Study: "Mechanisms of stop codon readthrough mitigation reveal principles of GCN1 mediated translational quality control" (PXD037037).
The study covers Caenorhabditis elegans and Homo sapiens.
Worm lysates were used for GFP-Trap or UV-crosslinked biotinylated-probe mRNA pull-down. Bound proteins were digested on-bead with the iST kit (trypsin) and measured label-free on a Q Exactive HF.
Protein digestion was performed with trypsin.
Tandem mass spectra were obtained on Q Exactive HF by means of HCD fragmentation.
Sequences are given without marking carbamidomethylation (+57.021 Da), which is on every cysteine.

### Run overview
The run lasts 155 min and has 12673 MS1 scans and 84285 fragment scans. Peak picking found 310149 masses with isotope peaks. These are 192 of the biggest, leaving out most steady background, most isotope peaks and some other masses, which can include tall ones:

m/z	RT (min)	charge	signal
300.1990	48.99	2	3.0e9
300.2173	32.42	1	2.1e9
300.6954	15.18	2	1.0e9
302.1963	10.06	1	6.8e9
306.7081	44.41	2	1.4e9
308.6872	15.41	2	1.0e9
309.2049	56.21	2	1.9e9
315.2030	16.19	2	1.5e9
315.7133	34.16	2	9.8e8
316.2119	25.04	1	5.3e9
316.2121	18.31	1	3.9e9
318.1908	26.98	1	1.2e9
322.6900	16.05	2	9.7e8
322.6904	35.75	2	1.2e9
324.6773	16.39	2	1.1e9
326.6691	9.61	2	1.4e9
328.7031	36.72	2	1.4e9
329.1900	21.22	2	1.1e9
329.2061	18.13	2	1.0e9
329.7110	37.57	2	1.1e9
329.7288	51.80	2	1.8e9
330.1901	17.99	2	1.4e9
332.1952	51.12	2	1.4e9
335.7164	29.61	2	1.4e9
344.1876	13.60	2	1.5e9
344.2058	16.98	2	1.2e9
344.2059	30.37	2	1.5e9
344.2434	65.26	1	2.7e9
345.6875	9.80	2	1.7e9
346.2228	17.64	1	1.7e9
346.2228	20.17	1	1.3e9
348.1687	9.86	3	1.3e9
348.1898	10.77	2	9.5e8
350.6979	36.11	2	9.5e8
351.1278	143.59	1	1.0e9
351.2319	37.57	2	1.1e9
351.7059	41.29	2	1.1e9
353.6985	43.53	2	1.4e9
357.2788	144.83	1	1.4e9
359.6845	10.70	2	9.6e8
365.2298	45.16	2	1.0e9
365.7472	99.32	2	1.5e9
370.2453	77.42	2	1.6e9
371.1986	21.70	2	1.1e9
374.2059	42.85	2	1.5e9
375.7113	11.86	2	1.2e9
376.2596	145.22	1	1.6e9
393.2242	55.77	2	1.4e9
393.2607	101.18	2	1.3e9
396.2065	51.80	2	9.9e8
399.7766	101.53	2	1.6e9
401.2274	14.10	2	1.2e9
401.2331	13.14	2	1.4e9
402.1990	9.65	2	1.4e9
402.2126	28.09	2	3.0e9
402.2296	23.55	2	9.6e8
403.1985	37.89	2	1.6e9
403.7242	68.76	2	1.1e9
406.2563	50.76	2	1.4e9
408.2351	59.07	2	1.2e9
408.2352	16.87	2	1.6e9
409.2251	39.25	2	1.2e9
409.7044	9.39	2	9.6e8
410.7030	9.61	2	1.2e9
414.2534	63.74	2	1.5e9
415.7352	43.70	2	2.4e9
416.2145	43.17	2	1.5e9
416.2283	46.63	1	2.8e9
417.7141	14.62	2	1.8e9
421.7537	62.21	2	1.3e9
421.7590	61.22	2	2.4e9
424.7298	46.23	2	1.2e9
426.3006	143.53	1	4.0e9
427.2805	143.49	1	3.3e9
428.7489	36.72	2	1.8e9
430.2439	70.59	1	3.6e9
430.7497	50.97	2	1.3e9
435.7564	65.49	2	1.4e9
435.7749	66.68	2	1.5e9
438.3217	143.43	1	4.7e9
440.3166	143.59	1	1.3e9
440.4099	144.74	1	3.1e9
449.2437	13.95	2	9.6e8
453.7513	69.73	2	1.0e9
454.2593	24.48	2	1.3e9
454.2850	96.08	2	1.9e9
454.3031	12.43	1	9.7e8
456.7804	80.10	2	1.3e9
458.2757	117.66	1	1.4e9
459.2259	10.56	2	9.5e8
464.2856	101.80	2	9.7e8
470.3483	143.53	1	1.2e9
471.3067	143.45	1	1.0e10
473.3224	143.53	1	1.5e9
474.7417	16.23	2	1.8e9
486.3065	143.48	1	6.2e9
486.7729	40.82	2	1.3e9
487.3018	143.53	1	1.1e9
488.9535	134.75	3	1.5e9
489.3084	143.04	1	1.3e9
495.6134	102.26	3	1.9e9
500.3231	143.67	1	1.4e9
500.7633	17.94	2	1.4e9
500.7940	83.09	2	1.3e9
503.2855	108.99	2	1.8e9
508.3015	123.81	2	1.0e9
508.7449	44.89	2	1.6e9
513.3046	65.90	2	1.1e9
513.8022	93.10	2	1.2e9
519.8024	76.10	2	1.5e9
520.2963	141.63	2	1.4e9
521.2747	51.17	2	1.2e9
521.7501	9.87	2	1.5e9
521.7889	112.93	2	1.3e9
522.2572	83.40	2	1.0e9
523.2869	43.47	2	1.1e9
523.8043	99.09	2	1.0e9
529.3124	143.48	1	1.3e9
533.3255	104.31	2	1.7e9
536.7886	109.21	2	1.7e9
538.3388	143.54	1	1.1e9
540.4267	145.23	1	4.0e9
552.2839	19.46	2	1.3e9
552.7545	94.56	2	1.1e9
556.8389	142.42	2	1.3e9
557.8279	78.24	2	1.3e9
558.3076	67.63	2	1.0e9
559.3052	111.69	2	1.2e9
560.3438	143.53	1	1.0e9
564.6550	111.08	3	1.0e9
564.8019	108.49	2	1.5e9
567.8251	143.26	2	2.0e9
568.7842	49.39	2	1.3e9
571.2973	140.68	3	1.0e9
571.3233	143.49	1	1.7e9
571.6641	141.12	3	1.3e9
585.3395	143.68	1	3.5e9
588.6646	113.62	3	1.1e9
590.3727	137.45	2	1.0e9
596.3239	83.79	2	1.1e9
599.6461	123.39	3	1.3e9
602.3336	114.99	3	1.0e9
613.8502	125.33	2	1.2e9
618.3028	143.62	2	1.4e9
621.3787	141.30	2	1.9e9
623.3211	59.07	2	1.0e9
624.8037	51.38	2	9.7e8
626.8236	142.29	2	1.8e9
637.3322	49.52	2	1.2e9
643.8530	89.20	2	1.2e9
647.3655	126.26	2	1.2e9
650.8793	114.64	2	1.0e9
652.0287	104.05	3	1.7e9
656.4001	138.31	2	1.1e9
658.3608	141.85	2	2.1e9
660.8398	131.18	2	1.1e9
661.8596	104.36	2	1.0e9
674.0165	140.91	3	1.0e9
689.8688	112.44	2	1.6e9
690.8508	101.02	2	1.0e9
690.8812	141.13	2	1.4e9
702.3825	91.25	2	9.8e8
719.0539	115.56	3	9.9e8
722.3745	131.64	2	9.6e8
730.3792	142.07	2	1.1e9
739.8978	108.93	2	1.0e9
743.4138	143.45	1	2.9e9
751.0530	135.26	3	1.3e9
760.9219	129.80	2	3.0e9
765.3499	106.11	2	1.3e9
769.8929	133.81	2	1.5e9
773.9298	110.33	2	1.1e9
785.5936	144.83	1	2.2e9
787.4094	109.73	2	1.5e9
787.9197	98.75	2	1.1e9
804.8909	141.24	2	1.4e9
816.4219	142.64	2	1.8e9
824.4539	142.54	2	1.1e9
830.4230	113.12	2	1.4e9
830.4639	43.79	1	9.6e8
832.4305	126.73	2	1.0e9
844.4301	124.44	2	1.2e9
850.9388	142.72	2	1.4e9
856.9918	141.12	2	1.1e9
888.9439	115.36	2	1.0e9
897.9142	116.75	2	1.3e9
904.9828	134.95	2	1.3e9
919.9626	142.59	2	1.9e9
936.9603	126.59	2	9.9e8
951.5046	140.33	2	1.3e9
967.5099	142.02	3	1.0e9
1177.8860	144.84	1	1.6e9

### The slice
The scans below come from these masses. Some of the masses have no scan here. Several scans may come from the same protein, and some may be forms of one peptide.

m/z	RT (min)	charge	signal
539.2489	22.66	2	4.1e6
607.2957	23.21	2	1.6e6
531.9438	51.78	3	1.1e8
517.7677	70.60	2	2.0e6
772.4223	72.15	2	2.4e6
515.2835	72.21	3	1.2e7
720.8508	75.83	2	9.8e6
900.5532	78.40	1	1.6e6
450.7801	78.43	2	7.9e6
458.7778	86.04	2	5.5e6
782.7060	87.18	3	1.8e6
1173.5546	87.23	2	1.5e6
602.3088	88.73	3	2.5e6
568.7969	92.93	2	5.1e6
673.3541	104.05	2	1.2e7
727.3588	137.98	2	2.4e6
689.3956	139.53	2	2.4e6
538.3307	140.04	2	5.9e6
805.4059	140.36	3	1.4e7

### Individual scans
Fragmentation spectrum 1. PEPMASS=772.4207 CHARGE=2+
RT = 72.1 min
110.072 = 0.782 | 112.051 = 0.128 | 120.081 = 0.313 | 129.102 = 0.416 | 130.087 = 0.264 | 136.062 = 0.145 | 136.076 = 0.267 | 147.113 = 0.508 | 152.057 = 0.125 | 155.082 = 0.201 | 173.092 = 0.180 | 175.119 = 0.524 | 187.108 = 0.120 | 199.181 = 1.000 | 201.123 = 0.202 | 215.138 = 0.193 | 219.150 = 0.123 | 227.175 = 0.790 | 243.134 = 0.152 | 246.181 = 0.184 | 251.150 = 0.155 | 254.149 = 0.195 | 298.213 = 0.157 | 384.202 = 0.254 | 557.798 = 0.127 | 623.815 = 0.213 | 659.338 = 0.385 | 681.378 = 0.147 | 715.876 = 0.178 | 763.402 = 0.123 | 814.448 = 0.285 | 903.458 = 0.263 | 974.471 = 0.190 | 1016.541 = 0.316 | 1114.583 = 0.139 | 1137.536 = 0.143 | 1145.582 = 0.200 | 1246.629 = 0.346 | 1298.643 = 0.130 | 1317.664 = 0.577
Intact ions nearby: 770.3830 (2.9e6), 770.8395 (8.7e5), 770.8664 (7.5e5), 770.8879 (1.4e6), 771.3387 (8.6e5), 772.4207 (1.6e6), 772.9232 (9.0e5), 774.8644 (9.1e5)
Top candidate: LLATELEDREQVK (confident)
Protein: Small-subunit processome Utp12 domain-containing protein (CELE_F13H8.2, Q19433)
Peak assignments: 129.10 y1-H2O | 130.09 y1-NH3 | 147.11 y1 | 155.08 internal AT-H2O | 173.09 internal AT | 199.18 a2 | 215.14 internal EL-CO | 227.18 b2 | 243.13 internal EL | 246.18 y2 | 298.21 b3 | 623.82 y10^2+ | 659.34 y11^2+ | 715.88 y12^2+ | 903.46 y7 | 1016.54 y8 | 1145.58 y9 | 1246.63 y10 | 1317.66 y11

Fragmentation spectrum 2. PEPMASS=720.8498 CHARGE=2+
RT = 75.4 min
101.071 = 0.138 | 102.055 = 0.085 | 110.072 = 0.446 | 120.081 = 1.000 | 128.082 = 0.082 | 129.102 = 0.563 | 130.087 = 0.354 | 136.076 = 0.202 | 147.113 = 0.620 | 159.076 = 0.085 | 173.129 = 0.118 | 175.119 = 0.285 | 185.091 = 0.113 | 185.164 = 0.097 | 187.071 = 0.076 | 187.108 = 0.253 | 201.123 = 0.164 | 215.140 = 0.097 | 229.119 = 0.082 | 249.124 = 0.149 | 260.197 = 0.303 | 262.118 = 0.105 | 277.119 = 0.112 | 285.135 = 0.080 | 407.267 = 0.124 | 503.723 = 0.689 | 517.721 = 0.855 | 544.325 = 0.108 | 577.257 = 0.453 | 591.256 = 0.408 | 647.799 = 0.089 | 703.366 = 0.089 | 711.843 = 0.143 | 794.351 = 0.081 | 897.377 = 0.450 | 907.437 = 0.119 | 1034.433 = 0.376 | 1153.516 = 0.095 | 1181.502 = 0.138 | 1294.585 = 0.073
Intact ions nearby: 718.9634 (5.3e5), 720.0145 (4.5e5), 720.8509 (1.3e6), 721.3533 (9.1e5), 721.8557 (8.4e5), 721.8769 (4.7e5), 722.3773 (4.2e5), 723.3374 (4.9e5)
Top candidate: FEADRYDHFLK (confident)
Protein: Iron-sulfur clusters transporter ABCB7, mitochondrial (abtm-1, G4SRS5)
Peak assignments: 102.06 E immonium | 110.07 H immonium | 120.08 F immonium | 129.10 y1-H2O | 130.09 y1-NH3 | 136.08 Y immonium | 147.11 y1 | 159.08 internal AD-CO | 187.07 internal AD | 249.12 a2 | 260.20 y2 | 277.12 b2 | 285.14 internal HF | 407.27 y3 | 517.72 b8^2+ | 544.33 y4 | 591.26 b9^2+ | 647.80 b10^2+ | 711.84 parent-H2O^2+ | 897.38 b7 | 1034.43 b8 | 1153.52 a9 | 1181.50 b9 | 1294.59 b10

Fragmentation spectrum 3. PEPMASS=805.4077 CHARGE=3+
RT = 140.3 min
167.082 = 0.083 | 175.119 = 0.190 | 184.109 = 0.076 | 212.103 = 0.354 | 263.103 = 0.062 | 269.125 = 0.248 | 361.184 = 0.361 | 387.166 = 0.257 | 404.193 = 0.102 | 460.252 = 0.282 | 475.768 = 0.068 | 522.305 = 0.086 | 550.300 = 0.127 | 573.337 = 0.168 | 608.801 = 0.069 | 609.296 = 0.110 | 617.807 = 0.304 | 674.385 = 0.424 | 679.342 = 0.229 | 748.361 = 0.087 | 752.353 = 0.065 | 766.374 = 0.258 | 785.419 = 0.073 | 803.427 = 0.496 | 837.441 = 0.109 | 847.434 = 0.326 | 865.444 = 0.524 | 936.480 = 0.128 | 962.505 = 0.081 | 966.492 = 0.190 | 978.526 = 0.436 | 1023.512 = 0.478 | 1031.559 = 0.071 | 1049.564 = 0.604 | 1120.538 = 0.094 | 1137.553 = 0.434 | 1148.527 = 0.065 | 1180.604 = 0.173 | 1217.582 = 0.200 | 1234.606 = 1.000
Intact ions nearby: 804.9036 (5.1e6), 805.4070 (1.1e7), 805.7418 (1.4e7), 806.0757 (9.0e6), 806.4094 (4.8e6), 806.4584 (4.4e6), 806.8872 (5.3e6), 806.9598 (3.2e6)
Top candidate: LADLHESVLAMPNGYETLVGER (confident)
Protein: Iron-sulfur clusters transporter ABCB7, mitochondrial (abtm-1, G4SRS5)
Peak assignments: 175.12 y1 | 184.11 internal PN-CO | 212.10 internal PN | 269.13 internal PNG | 361.18 y3 | 460.25 y4 | 522.31 a5 | 550.30 b5 | 573.34 y5 | 608.80 y11-H2O^2+ | 609.30 y11-NH3^2+ | 617.81 y11^2+ | 674.39 y6 | 679.34 b6 | 748.36 b7-H2O | 766.37 b7 | 785.42 y7-H2O | 803.43 y7 | 847.43 b8-H2O | 865.44 b8 | 966.49 y8 | 978.53 b9 | 1023.51 y9 | 1031.56 b10-H2O | 1049.56 b10 | 1137.55 y10 | 1180.60 b11 | 1217.58 y11-NH3 | 1234.61 y11

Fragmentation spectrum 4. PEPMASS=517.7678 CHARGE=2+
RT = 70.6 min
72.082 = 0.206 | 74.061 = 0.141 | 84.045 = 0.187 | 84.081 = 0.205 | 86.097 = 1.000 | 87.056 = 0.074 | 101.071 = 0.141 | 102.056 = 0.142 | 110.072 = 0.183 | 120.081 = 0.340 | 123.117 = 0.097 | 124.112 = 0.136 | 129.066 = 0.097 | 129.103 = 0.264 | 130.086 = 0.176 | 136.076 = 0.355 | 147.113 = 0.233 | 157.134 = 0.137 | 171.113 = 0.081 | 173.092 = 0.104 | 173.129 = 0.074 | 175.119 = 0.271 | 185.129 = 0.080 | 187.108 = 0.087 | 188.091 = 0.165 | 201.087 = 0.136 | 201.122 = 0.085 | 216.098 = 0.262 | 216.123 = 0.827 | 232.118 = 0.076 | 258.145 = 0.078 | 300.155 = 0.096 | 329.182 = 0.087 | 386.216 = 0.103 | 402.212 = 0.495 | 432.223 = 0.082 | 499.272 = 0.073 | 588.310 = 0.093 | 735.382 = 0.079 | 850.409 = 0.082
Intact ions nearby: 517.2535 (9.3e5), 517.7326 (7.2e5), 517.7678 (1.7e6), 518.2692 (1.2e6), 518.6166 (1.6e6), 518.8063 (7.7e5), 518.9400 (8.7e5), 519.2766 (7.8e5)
Top candidate: LADFGVAEGR (confident)
Protein: Branchpoint-bridging protein (sfa-1, G5EF97)
Peak assignments: 72.08 V immonium | 84.05 E-H2O immonium | 86.10 L/I immonium | 102.06 E immonium | 120.08 F immonium | 157.13 a2 | 175.12 y1 | 185.13 b2 | 300.16 b3 | 432.22 y4 | 588.31 y6 | 735.38 y7 | 850.41 y8

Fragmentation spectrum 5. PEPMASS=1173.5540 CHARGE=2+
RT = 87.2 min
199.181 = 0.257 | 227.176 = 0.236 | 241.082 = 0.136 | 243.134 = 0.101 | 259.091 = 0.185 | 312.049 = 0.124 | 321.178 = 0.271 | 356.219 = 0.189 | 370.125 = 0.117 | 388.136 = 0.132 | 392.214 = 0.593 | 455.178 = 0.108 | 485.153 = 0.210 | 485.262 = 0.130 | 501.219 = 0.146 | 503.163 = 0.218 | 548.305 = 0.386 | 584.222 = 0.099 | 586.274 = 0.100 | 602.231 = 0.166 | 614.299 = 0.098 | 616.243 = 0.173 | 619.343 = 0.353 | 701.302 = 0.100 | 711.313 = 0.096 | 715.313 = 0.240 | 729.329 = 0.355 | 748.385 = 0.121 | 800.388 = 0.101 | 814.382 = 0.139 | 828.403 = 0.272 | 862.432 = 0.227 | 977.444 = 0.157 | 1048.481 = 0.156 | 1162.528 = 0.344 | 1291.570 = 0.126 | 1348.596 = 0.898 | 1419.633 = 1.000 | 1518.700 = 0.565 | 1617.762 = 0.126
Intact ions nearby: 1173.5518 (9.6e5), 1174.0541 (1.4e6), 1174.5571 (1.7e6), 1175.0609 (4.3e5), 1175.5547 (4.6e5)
Top candidate: LIEEEDVVAGENADNEAGVASSK (confident)
Protein: Small-subunit processome Utp12 domain-containing protein (CELE_F13H8.2, Q19433)
Peak assignments: 199.18 a2 | 227.18 b2 | 241.08 internal EE-H2O | 243.13 internal IE | 259.09 internal EE | 321.18 y3 | 356.22 b3 | 370.13 internal EEE-H2O | 388.14 internal EEE | 392.21 y4 | 485.26 b4 | 501.22 internal IEEE | 503.16 internal EEED | 548.31 y6 | 614.30 b5 | 619.34 y7 | 701.30 y15-H2O^2+ | 711.31 b6-H2O | 729.33 b6 | 748.39 y8 | 800.39 y17-H2O^2+ | 828.40 b7 | 862.43 y9 | 977.44 y10 | 1048.48 y11 | 1162.53 y12 | 1291.57 y13 | 1348.60 y14 | 1419.63 y15 | 1518.70 y16 | 1617.76 y17

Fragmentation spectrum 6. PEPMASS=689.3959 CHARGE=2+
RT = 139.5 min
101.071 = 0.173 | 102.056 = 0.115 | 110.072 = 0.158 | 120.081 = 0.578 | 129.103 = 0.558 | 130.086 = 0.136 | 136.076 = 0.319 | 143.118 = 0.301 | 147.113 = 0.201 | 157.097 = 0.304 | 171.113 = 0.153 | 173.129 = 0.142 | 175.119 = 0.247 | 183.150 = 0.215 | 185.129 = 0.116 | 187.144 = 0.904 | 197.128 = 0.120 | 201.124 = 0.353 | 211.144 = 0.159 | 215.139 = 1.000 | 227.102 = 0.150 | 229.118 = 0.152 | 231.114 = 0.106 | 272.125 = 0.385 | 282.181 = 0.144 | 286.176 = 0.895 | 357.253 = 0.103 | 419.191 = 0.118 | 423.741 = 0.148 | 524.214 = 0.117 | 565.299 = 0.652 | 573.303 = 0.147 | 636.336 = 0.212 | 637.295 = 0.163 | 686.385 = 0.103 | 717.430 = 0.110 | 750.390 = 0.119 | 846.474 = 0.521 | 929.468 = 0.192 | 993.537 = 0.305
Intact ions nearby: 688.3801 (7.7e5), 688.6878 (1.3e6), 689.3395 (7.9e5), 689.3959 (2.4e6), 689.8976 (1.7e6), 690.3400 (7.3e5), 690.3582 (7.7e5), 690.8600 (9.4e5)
Top candidate: TLAVFPLAPSYAK (confident)
Protein: Putative ATP-dependent RNA helicase rha-2 (rha-2, P34305)
Peak assignments: 120.08 F immonium | 129.10 y1-H2O | 130.09 y1-NH3 | 136.08 Y immonium | 143.12 internal AV-CO | 147.11 y1 | 171.11 internal AV | 183.15 internal PL-CO | 185.13 internal LA | 187.14 a2 | 197.13 b2-H2O | 201.12 y2-NH3 | 211.14 internal PL | 215.14 b2 | 282.18 internal PLA | 286.18 b3 | 419.19 internal APSY | 423.74 y8^2+ | 565.30 y5 | 636.34 y6 | 846.47 y8 | 993.54 y9

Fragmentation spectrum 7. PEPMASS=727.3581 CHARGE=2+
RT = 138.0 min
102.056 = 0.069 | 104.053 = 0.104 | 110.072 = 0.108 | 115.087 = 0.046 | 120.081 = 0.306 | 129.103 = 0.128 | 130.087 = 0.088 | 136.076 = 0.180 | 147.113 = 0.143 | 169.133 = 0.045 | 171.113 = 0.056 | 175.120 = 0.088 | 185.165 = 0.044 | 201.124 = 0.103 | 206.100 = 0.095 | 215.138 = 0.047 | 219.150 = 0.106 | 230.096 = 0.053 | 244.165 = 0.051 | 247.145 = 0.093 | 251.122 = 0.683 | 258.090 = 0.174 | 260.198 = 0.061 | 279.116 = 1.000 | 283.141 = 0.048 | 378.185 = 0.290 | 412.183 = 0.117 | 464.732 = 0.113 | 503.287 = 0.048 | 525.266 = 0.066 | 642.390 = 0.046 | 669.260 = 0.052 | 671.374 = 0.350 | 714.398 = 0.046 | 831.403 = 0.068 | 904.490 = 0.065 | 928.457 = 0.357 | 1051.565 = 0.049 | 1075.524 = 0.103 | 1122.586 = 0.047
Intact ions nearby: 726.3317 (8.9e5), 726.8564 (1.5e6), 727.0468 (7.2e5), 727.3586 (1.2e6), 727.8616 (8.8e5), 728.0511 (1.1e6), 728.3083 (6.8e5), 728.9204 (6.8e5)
Top candidate: MFVFPCPANELK isolated at M+1 (probable)
Peak assignments: 102.06 E immonium | 104.05 M immonium | 120.08 F immonium | 129.10 y1-H2O | 130.09 y1-NH3 | 147.11 y1 | 219.15 internal FV-CO | 230.10 internal PC-CO | 247.15 internal FV | 251.12 a2 | 258.09 internal PC | 260.20 y2 | 279.12 b2 | 283.14 internal PAN | 378.19 b3 | 412.18 internal PANE | 464.73 y8^2+ | 503.29 y4 | 525.27 internal PANEL | 671.37 y6 | 831.40 y7 | 928.46 y8 | 1075.52 y9

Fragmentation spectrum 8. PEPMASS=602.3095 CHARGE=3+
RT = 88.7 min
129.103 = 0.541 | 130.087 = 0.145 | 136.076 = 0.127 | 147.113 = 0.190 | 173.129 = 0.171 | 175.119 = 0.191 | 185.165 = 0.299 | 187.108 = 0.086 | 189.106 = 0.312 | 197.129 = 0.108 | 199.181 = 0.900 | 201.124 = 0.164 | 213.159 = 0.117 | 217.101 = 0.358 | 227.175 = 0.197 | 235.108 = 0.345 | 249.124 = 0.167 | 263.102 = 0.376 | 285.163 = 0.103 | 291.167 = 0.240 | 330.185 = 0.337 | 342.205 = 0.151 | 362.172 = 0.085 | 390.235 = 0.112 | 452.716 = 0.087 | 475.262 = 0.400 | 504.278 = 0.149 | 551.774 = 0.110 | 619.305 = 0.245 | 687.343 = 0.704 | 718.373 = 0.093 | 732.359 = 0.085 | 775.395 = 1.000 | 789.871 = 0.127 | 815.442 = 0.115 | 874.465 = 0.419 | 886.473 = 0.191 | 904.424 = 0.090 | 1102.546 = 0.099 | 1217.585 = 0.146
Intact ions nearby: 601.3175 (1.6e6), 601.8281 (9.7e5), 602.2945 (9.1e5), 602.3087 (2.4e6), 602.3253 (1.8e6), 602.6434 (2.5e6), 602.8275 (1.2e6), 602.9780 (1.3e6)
Top candidate: LIDFVDSEAKPDAGTAR (confident)
Protein: Phosphatidylinositol 4-kinase type 2 (CELE_ZC8.6, Q23083)
Peak assignments: 175.12 y1 | 199.18 a2 | 227.18 b2 | 342.21 b3 | 362.17 internal DFV | 475.26 y5 | 551.77 y11^2+ | 687.34 y7 | 732.36 y14^2+ | 789.87 y15^2+ | 815.44 y8 | 886.47 y9 | 1102.55 y11 | 1217.59 y12

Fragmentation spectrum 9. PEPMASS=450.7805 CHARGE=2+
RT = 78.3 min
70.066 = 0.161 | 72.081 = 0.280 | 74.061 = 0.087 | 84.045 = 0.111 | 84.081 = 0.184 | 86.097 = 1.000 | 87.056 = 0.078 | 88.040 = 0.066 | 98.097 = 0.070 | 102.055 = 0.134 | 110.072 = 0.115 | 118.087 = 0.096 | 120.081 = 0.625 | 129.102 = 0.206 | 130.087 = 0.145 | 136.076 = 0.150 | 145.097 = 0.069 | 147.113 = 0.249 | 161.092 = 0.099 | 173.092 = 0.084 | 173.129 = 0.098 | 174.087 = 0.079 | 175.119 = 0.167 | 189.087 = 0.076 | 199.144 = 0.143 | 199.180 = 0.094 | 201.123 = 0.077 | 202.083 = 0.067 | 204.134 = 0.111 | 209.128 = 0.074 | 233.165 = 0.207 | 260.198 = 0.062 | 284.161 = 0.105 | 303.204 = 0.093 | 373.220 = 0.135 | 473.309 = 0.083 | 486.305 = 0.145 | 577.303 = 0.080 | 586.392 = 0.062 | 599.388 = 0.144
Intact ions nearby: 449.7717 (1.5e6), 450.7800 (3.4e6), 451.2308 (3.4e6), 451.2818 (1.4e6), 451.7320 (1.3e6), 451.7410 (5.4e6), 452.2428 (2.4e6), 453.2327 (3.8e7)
Top candidate: NSLIAVVGK (confident)
Protein: Multidrug resistance protein mrp-7 (mrp-7, Q9U2G5)
Peak assignments: 72.08 V immonium | 84.08 K-NH3 immonium | 86.10 L/I immonium | 87.06 a1 | 129.10 y1-H2O | 130.09 y1-NH3 | 147.11 y1 | 174.09 a2 | 202.08 b2 | 204.13 y2 | 303.20 y3 | 473.31 y5 | 586.39 y6

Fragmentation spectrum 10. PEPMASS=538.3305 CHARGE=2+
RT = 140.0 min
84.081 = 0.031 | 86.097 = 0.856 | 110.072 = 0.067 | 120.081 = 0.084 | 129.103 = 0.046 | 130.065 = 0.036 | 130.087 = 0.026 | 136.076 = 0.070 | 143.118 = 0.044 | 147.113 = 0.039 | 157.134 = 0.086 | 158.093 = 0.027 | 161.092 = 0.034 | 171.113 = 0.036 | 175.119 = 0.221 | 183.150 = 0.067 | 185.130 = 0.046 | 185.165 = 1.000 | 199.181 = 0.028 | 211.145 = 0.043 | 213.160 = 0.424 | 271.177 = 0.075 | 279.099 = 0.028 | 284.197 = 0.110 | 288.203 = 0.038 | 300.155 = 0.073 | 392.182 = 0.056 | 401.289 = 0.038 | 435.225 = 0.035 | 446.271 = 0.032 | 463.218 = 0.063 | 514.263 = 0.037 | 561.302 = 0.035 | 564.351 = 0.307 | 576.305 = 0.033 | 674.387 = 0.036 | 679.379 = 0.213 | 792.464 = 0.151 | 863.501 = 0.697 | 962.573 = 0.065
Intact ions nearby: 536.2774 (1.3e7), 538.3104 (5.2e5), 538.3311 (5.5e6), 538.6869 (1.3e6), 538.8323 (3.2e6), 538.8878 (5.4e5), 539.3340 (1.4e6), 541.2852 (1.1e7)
Top candidate: LVALDYIIR (confident)
Protein: Phosphatidylinositol 4-kinase type 2 (CELE_ZC8.6, Q23083)
Peak assignments: 86.10 L/I immonium | 136.08 Y immonium | 143.12 internal VA-CO | 157.13 internal AL-CO | 158.09 y1-NH3 | 171.11 internal VA | 175.12 y1 | 185.13 internal AL | 185.17 a2 | 213.16 b2 | 271.18 y2-NH3 | 279.10 internal DY | 284.20 b3 | 288.20 y2 | 300.16 internal ALD | 392.18 internal LDY | 401.29 y3 | 463.22 internal ALDY | 564.35 y4 | 679.38 y5 | 792.46 y6 | 863.50 y7 | 962.57 y8

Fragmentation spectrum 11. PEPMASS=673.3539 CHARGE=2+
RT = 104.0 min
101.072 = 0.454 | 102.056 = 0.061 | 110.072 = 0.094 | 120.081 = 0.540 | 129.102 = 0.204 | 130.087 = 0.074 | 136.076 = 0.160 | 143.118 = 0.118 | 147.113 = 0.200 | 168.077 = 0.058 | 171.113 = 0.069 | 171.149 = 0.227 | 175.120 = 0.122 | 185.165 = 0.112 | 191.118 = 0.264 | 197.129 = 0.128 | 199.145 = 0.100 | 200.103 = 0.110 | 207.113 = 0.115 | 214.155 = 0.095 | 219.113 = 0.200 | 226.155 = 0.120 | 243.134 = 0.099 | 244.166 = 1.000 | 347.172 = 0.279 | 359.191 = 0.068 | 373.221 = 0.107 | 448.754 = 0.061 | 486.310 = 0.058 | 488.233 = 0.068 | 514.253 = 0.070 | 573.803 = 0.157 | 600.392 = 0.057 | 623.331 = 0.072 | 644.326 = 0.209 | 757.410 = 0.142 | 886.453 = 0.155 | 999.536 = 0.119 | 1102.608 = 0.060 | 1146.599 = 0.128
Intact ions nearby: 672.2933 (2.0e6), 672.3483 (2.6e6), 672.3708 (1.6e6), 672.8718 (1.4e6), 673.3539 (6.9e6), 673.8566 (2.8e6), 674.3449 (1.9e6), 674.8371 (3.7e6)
Top candidate: FAQIELGVEDPK (confident)
Protein: Small-subunit processome Utp12 domain-containing protein (CELE_F13H8.2, Q19433)
Peak assignments: 101.07 Q immonium | 102.06 E immonium | 120.08 F immonium | 129.10 y1-H2O | 130.09 y1-NH3 | 143.12 internal LG-CO | 147.11 y1 | 171.11 internal LG | 191.12 a2 | 200.10 internal AQ | 219.11 b2 | 226.16 y2-H2O | 243.13 internal IE | 244.17 y2 | 347.17 b3 | 359.19 y3 | 488.23 y4 | 644.33 y6 | 757.41 y7 | 886.45 y8 | 999.54 y9

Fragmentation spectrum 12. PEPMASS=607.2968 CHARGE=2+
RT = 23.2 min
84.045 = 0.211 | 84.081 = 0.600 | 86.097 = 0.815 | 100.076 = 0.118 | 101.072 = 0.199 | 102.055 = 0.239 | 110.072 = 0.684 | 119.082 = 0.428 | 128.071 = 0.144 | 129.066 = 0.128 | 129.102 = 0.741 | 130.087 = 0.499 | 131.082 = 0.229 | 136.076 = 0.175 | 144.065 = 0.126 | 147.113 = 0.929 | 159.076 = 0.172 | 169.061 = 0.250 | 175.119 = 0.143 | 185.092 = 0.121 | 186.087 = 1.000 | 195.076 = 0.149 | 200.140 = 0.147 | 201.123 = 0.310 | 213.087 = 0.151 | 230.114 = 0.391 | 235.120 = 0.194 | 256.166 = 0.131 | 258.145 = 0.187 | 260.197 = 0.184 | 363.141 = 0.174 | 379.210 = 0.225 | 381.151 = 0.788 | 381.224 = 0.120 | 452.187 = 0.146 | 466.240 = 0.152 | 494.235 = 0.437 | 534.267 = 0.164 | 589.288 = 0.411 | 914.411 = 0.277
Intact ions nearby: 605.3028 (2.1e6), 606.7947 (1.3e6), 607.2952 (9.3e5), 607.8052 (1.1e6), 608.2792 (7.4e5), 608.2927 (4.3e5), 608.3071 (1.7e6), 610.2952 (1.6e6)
Top candidate: none found

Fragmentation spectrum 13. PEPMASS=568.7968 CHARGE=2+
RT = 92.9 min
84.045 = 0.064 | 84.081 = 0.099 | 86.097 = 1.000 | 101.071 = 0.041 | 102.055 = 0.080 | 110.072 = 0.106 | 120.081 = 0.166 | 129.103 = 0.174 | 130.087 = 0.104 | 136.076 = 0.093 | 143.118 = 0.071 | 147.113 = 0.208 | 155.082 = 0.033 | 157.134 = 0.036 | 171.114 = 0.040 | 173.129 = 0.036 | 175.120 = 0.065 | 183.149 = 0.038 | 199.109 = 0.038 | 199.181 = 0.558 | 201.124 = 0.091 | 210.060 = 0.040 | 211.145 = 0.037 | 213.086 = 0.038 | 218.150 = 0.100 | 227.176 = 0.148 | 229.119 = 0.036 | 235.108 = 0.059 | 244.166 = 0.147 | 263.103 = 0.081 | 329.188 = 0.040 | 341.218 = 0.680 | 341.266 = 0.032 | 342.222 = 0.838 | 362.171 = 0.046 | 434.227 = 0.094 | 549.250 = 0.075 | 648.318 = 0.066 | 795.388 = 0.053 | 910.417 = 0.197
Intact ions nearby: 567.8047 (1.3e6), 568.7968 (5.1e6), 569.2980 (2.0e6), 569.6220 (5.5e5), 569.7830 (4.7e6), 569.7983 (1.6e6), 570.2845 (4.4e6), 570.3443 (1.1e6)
Against scan 8, this peptide measures about 668.33 Da lighter. Shared peaks include that scan's b2. Shifted by that mass: that scan's y8 to 147.11 (y1 here), y9 to 218.15 (y2 here), y11 to 434.23 (y4 here), y12 to 549.25 (y5 here).
Top candidate: LIDFVDSEAK (confident)
Protein: Phosphatidylinositol 4-kinase type 2 (CELE_ZC8.6, Q23083)
Peak assignments: 84.05 E-H2O immonium | 84.08 K-NH3 immonium | 86.10 L/I immonium | 102.06 E immonium | 120.08 F immonium | 129.10 y1-H2O | 130.09 y1-NH3 | 147.11 y1 | 199.18 a2 | 201.12 y2-NH3 | 218.15 y2 | 227.18 b2 | 229.12 internal ID | 235.11 internal DF-CO | 263.10 internal DF | 362.17 internal DFV | 434.23 y4 | 549.25 y5 | 648.32 y6 | 795.39 y7 | 910.42 y8

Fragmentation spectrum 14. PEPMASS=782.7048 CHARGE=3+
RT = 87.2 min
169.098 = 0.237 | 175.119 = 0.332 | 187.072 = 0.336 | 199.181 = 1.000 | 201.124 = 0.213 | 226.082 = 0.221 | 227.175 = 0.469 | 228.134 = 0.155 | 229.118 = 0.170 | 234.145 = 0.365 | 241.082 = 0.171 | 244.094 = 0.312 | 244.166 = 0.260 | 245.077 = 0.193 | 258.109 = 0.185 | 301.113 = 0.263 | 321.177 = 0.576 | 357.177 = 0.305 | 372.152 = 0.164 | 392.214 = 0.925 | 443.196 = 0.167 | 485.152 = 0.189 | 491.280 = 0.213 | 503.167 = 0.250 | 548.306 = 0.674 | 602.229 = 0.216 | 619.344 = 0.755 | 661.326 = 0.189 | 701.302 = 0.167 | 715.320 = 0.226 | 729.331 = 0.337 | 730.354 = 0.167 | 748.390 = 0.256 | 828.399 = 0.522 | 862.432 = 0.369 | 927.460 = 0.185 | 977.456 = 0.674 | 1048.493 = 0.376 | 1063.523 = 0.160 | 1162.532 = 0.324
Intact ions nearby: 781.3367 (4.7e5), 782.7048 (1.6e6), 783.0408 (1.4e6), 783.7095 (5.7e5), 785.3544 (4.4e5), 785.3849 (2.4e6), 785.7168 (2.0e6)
The same neutral mass as scan 5, in a different charge state and at about the same time. Recurring here: that scan's y4, y6, y7, y8, y9, y10, y11 and y12.
Top candidate: LIEEEDVVAGENADNEAGVASSK (confident)
Protein: Small-subunit processome Utp12 domain-containing protein (CELE_F13H8.2, Q19433)
Peak assignments: 187.07 internal GE | 199.18 a2 | 226.08 internal EN-H2O | 227.18 b2 | 228.13 internal VAG | 234.15 y2 | 244.09 internal EN | 245.08 internal ED | 258.11 internal AGE | 301.11 internal GEN | 321.18 y3 | 357.18 internal VAGE | 372.15 internal AGEN | 392.21 y4 | 491.28 y5 | 503.17 internal EEED | 548.31 y6 | 619.34 y7 | 729.33 b6 | 748.39 y8 | 828.40 b7 | 862.43 y9 | 927.46 b8 | 977.46 y10 | 1048.49 y11 | 1162.53 y12

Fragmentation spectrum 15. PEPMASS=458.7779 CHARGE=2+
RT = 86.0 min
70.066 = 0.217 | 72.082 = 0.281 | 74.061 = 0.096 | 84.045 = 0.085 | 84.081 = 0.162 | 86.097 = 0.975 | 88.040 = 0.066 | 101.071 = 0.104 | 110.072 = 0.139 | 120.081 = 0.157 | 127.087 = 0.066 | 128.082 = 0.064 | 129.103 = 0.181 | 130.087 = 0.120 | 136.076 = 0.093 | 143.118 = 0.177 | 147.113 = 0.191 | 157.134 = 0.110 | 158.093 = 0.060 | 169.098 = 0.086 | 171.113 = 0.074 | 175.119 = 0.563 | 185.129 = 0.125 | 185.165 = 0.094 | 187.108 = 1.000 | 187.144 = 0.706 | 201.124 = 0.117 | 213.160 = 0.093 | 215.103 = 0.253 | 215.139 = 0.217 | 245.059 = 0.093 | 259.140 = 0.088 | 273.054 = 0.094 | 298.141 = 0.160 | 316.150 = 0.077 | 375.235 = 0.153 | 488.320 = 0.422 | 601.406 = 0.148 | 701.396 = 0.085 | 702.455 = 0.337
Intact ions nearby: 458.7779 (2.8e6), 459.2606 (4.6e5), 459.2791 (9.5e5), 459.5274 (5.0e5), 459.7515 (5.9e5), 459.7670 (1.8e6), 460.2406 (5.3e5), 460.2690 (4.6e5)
Top candidate: DVTILVTR (confident)
Protein: Small-subunit processome Utp12 domain-containing protein (CELE_F13H8.2, Q19433)
Peak assignments: 72.08 V immonium | 74.06 T immonium | 86.10 L/I immonium | 88.04 a1 | 158.09 y1-NH3 | 175.12 y1 | 185.17 internal LV-CO | 187.11 a2 | 187.14 internal TI-CO | 201.12 internal VT | 213.16 internal LV | 215.10 b2 | 215.14 internal TI | 259.14 y2-NH3 | 298.14 b3-H2O | 316.15 b3 | 375.24 y3 | 488.32 y4 | 601.41 y5 | 702.46 y6

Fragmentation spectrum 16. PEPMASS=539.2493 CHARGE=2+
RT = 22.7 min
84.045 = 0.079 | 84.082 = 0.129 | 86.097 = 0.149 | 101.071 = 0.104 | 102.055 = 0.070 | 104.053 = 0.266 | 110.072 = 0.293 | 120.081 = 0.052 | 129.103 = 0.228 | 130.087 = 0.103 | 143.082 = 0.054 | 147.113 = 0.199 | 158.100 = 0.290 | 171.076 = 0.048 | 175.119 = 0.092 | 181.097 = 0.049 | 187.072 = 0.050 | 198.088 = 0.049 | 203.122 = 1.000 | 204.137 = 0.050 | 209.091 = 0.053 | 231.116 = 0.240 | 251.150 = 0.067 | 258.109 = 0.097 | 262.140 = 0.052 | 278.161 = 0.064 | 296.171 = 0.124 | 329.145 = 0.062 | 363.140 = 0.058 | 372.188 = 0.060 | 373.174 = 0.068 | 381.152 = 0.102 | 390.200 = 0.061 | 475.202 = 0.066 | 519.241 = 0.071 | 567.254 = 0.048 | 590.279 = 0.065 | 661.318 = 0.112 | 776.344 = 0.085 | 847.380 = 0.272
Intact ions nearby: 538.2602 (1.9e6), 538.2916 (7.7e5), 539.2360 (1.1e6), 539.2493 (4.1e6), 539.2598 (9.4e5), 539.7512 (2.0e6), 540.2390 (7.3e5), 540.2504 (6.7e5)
Top candidate: MVADAAEQDK (confident)
Protein: Multidrug resistance protein mrp-7 (mrp-7, Q9U2G5)
Peak assignments: 84.05 E-H2O immonium | 84.08 K-NH3 immonium | 101.07 Q immonium | 102.06 E immonium | 104.05 M immonium | 129.10 y1-H2O | 130.09 y1-NH3 | 143.08 internal AA | 147.11 y1 | 187.07 internal AD | 203.12 a2 | 231.12 b2 | 258.11 internal EQ | 262.14 y2 | 329.15 internal AEQ | 372.19 y3-H2O | 373.17 y3-NH3 | 390.20 y3 | 519.24 y4 | 590.28 y5 | 661.32 y6 | 776.34 y7 | 847.38 y8

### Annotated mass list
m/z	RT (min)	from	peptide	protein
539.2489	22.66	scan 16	MVADAAEQDK	mrp-7
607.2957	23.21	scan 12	unknown	-
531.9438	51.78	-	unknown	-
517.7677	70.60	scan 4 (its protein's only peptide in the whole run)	LADFGVAEGR	sfa-1 (rests on one peptide)
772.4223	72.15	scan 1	LLATELEDREQVK	Small-subunit processome Utp12 domain-containing protein (Q19433)
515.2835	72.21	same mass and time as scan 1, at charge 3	LLATELEDREQVK	Small-subunit processome Utp12 domain-containing protein (Q19433)
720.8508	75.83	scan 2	FEADRYDHFLK	abtm-1
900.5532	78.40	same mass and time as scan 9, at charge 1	NSLIAVVGK	mrp-7
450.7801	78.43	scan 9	NSLIAVVGK	mrp-7
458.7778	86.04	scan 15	DVTILVTR	Small-subunit processome Utp12 domain-containing protein (Q19433)
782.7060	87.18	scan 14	LIEEEDVVAGENADNEAGVASSK	Small-subunit processome Utp12 domain-containing protein (Q19433)
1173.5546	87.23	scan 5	LIEEEDVVAGENADNEAGVASSK	Small-subunit processome Utp12 domain-containing protein (Q19433)
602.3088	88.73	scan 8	LIDFVDSEAKPDAGTAR	Phosphatidylinositol 4-kinase type 2 (Q23083)
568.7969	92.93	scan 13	LIDFVDSEAK	Phosphatidylinositol 4-kinase type 2 (Q23083)
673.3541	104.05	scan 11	FAQIELGVEDPK	Small-subunit processome Utp12 domain-containing protein (Q19433)
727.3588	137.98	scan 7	MFVFPCPANELK isolated at M+1	-
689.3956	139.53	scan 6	TLAVFPLAPSYAK	rha-2
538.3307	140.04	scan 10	LVALDYIIR	Phosphatidylinositol 4-kinase type 2 (Q23083)
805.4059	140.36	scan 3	LADLHESVLAMPNGYETLVGER	abtm-1

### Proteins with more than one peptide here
- Scans 1, 5, 11, 14 and 15: 4 peptides of Small-subunit processome Utp12 domain-containing protein (CELE_F13H8.2, Q19433). These scans cover residues 335-342, 723-745, 890-902 and 904-915 of its 929 residues.
- Scans 2 and 3: 2 peptides of Iron-sulfur clusters transporter ABCB7, mitochondrial (abtm-1, G4SRS5). These scans cover residues 314-324 and 547-568 of its 704 residues.
- Scans 8, 10 and 13: 3 peptides of Phosphatidylinositol 4-kinase type 2 (CELE_ZC8.6, Q23083). These scans cover residues 300-308 and 354-370 of its 593 residues.
- Scans 9 and 16: 2 peptides of Multidrug resistance protein mrp-7 (mrp-7, Q9U2G5). These scans cover residues 652-660 and 1514-1523 of its 1525 residues.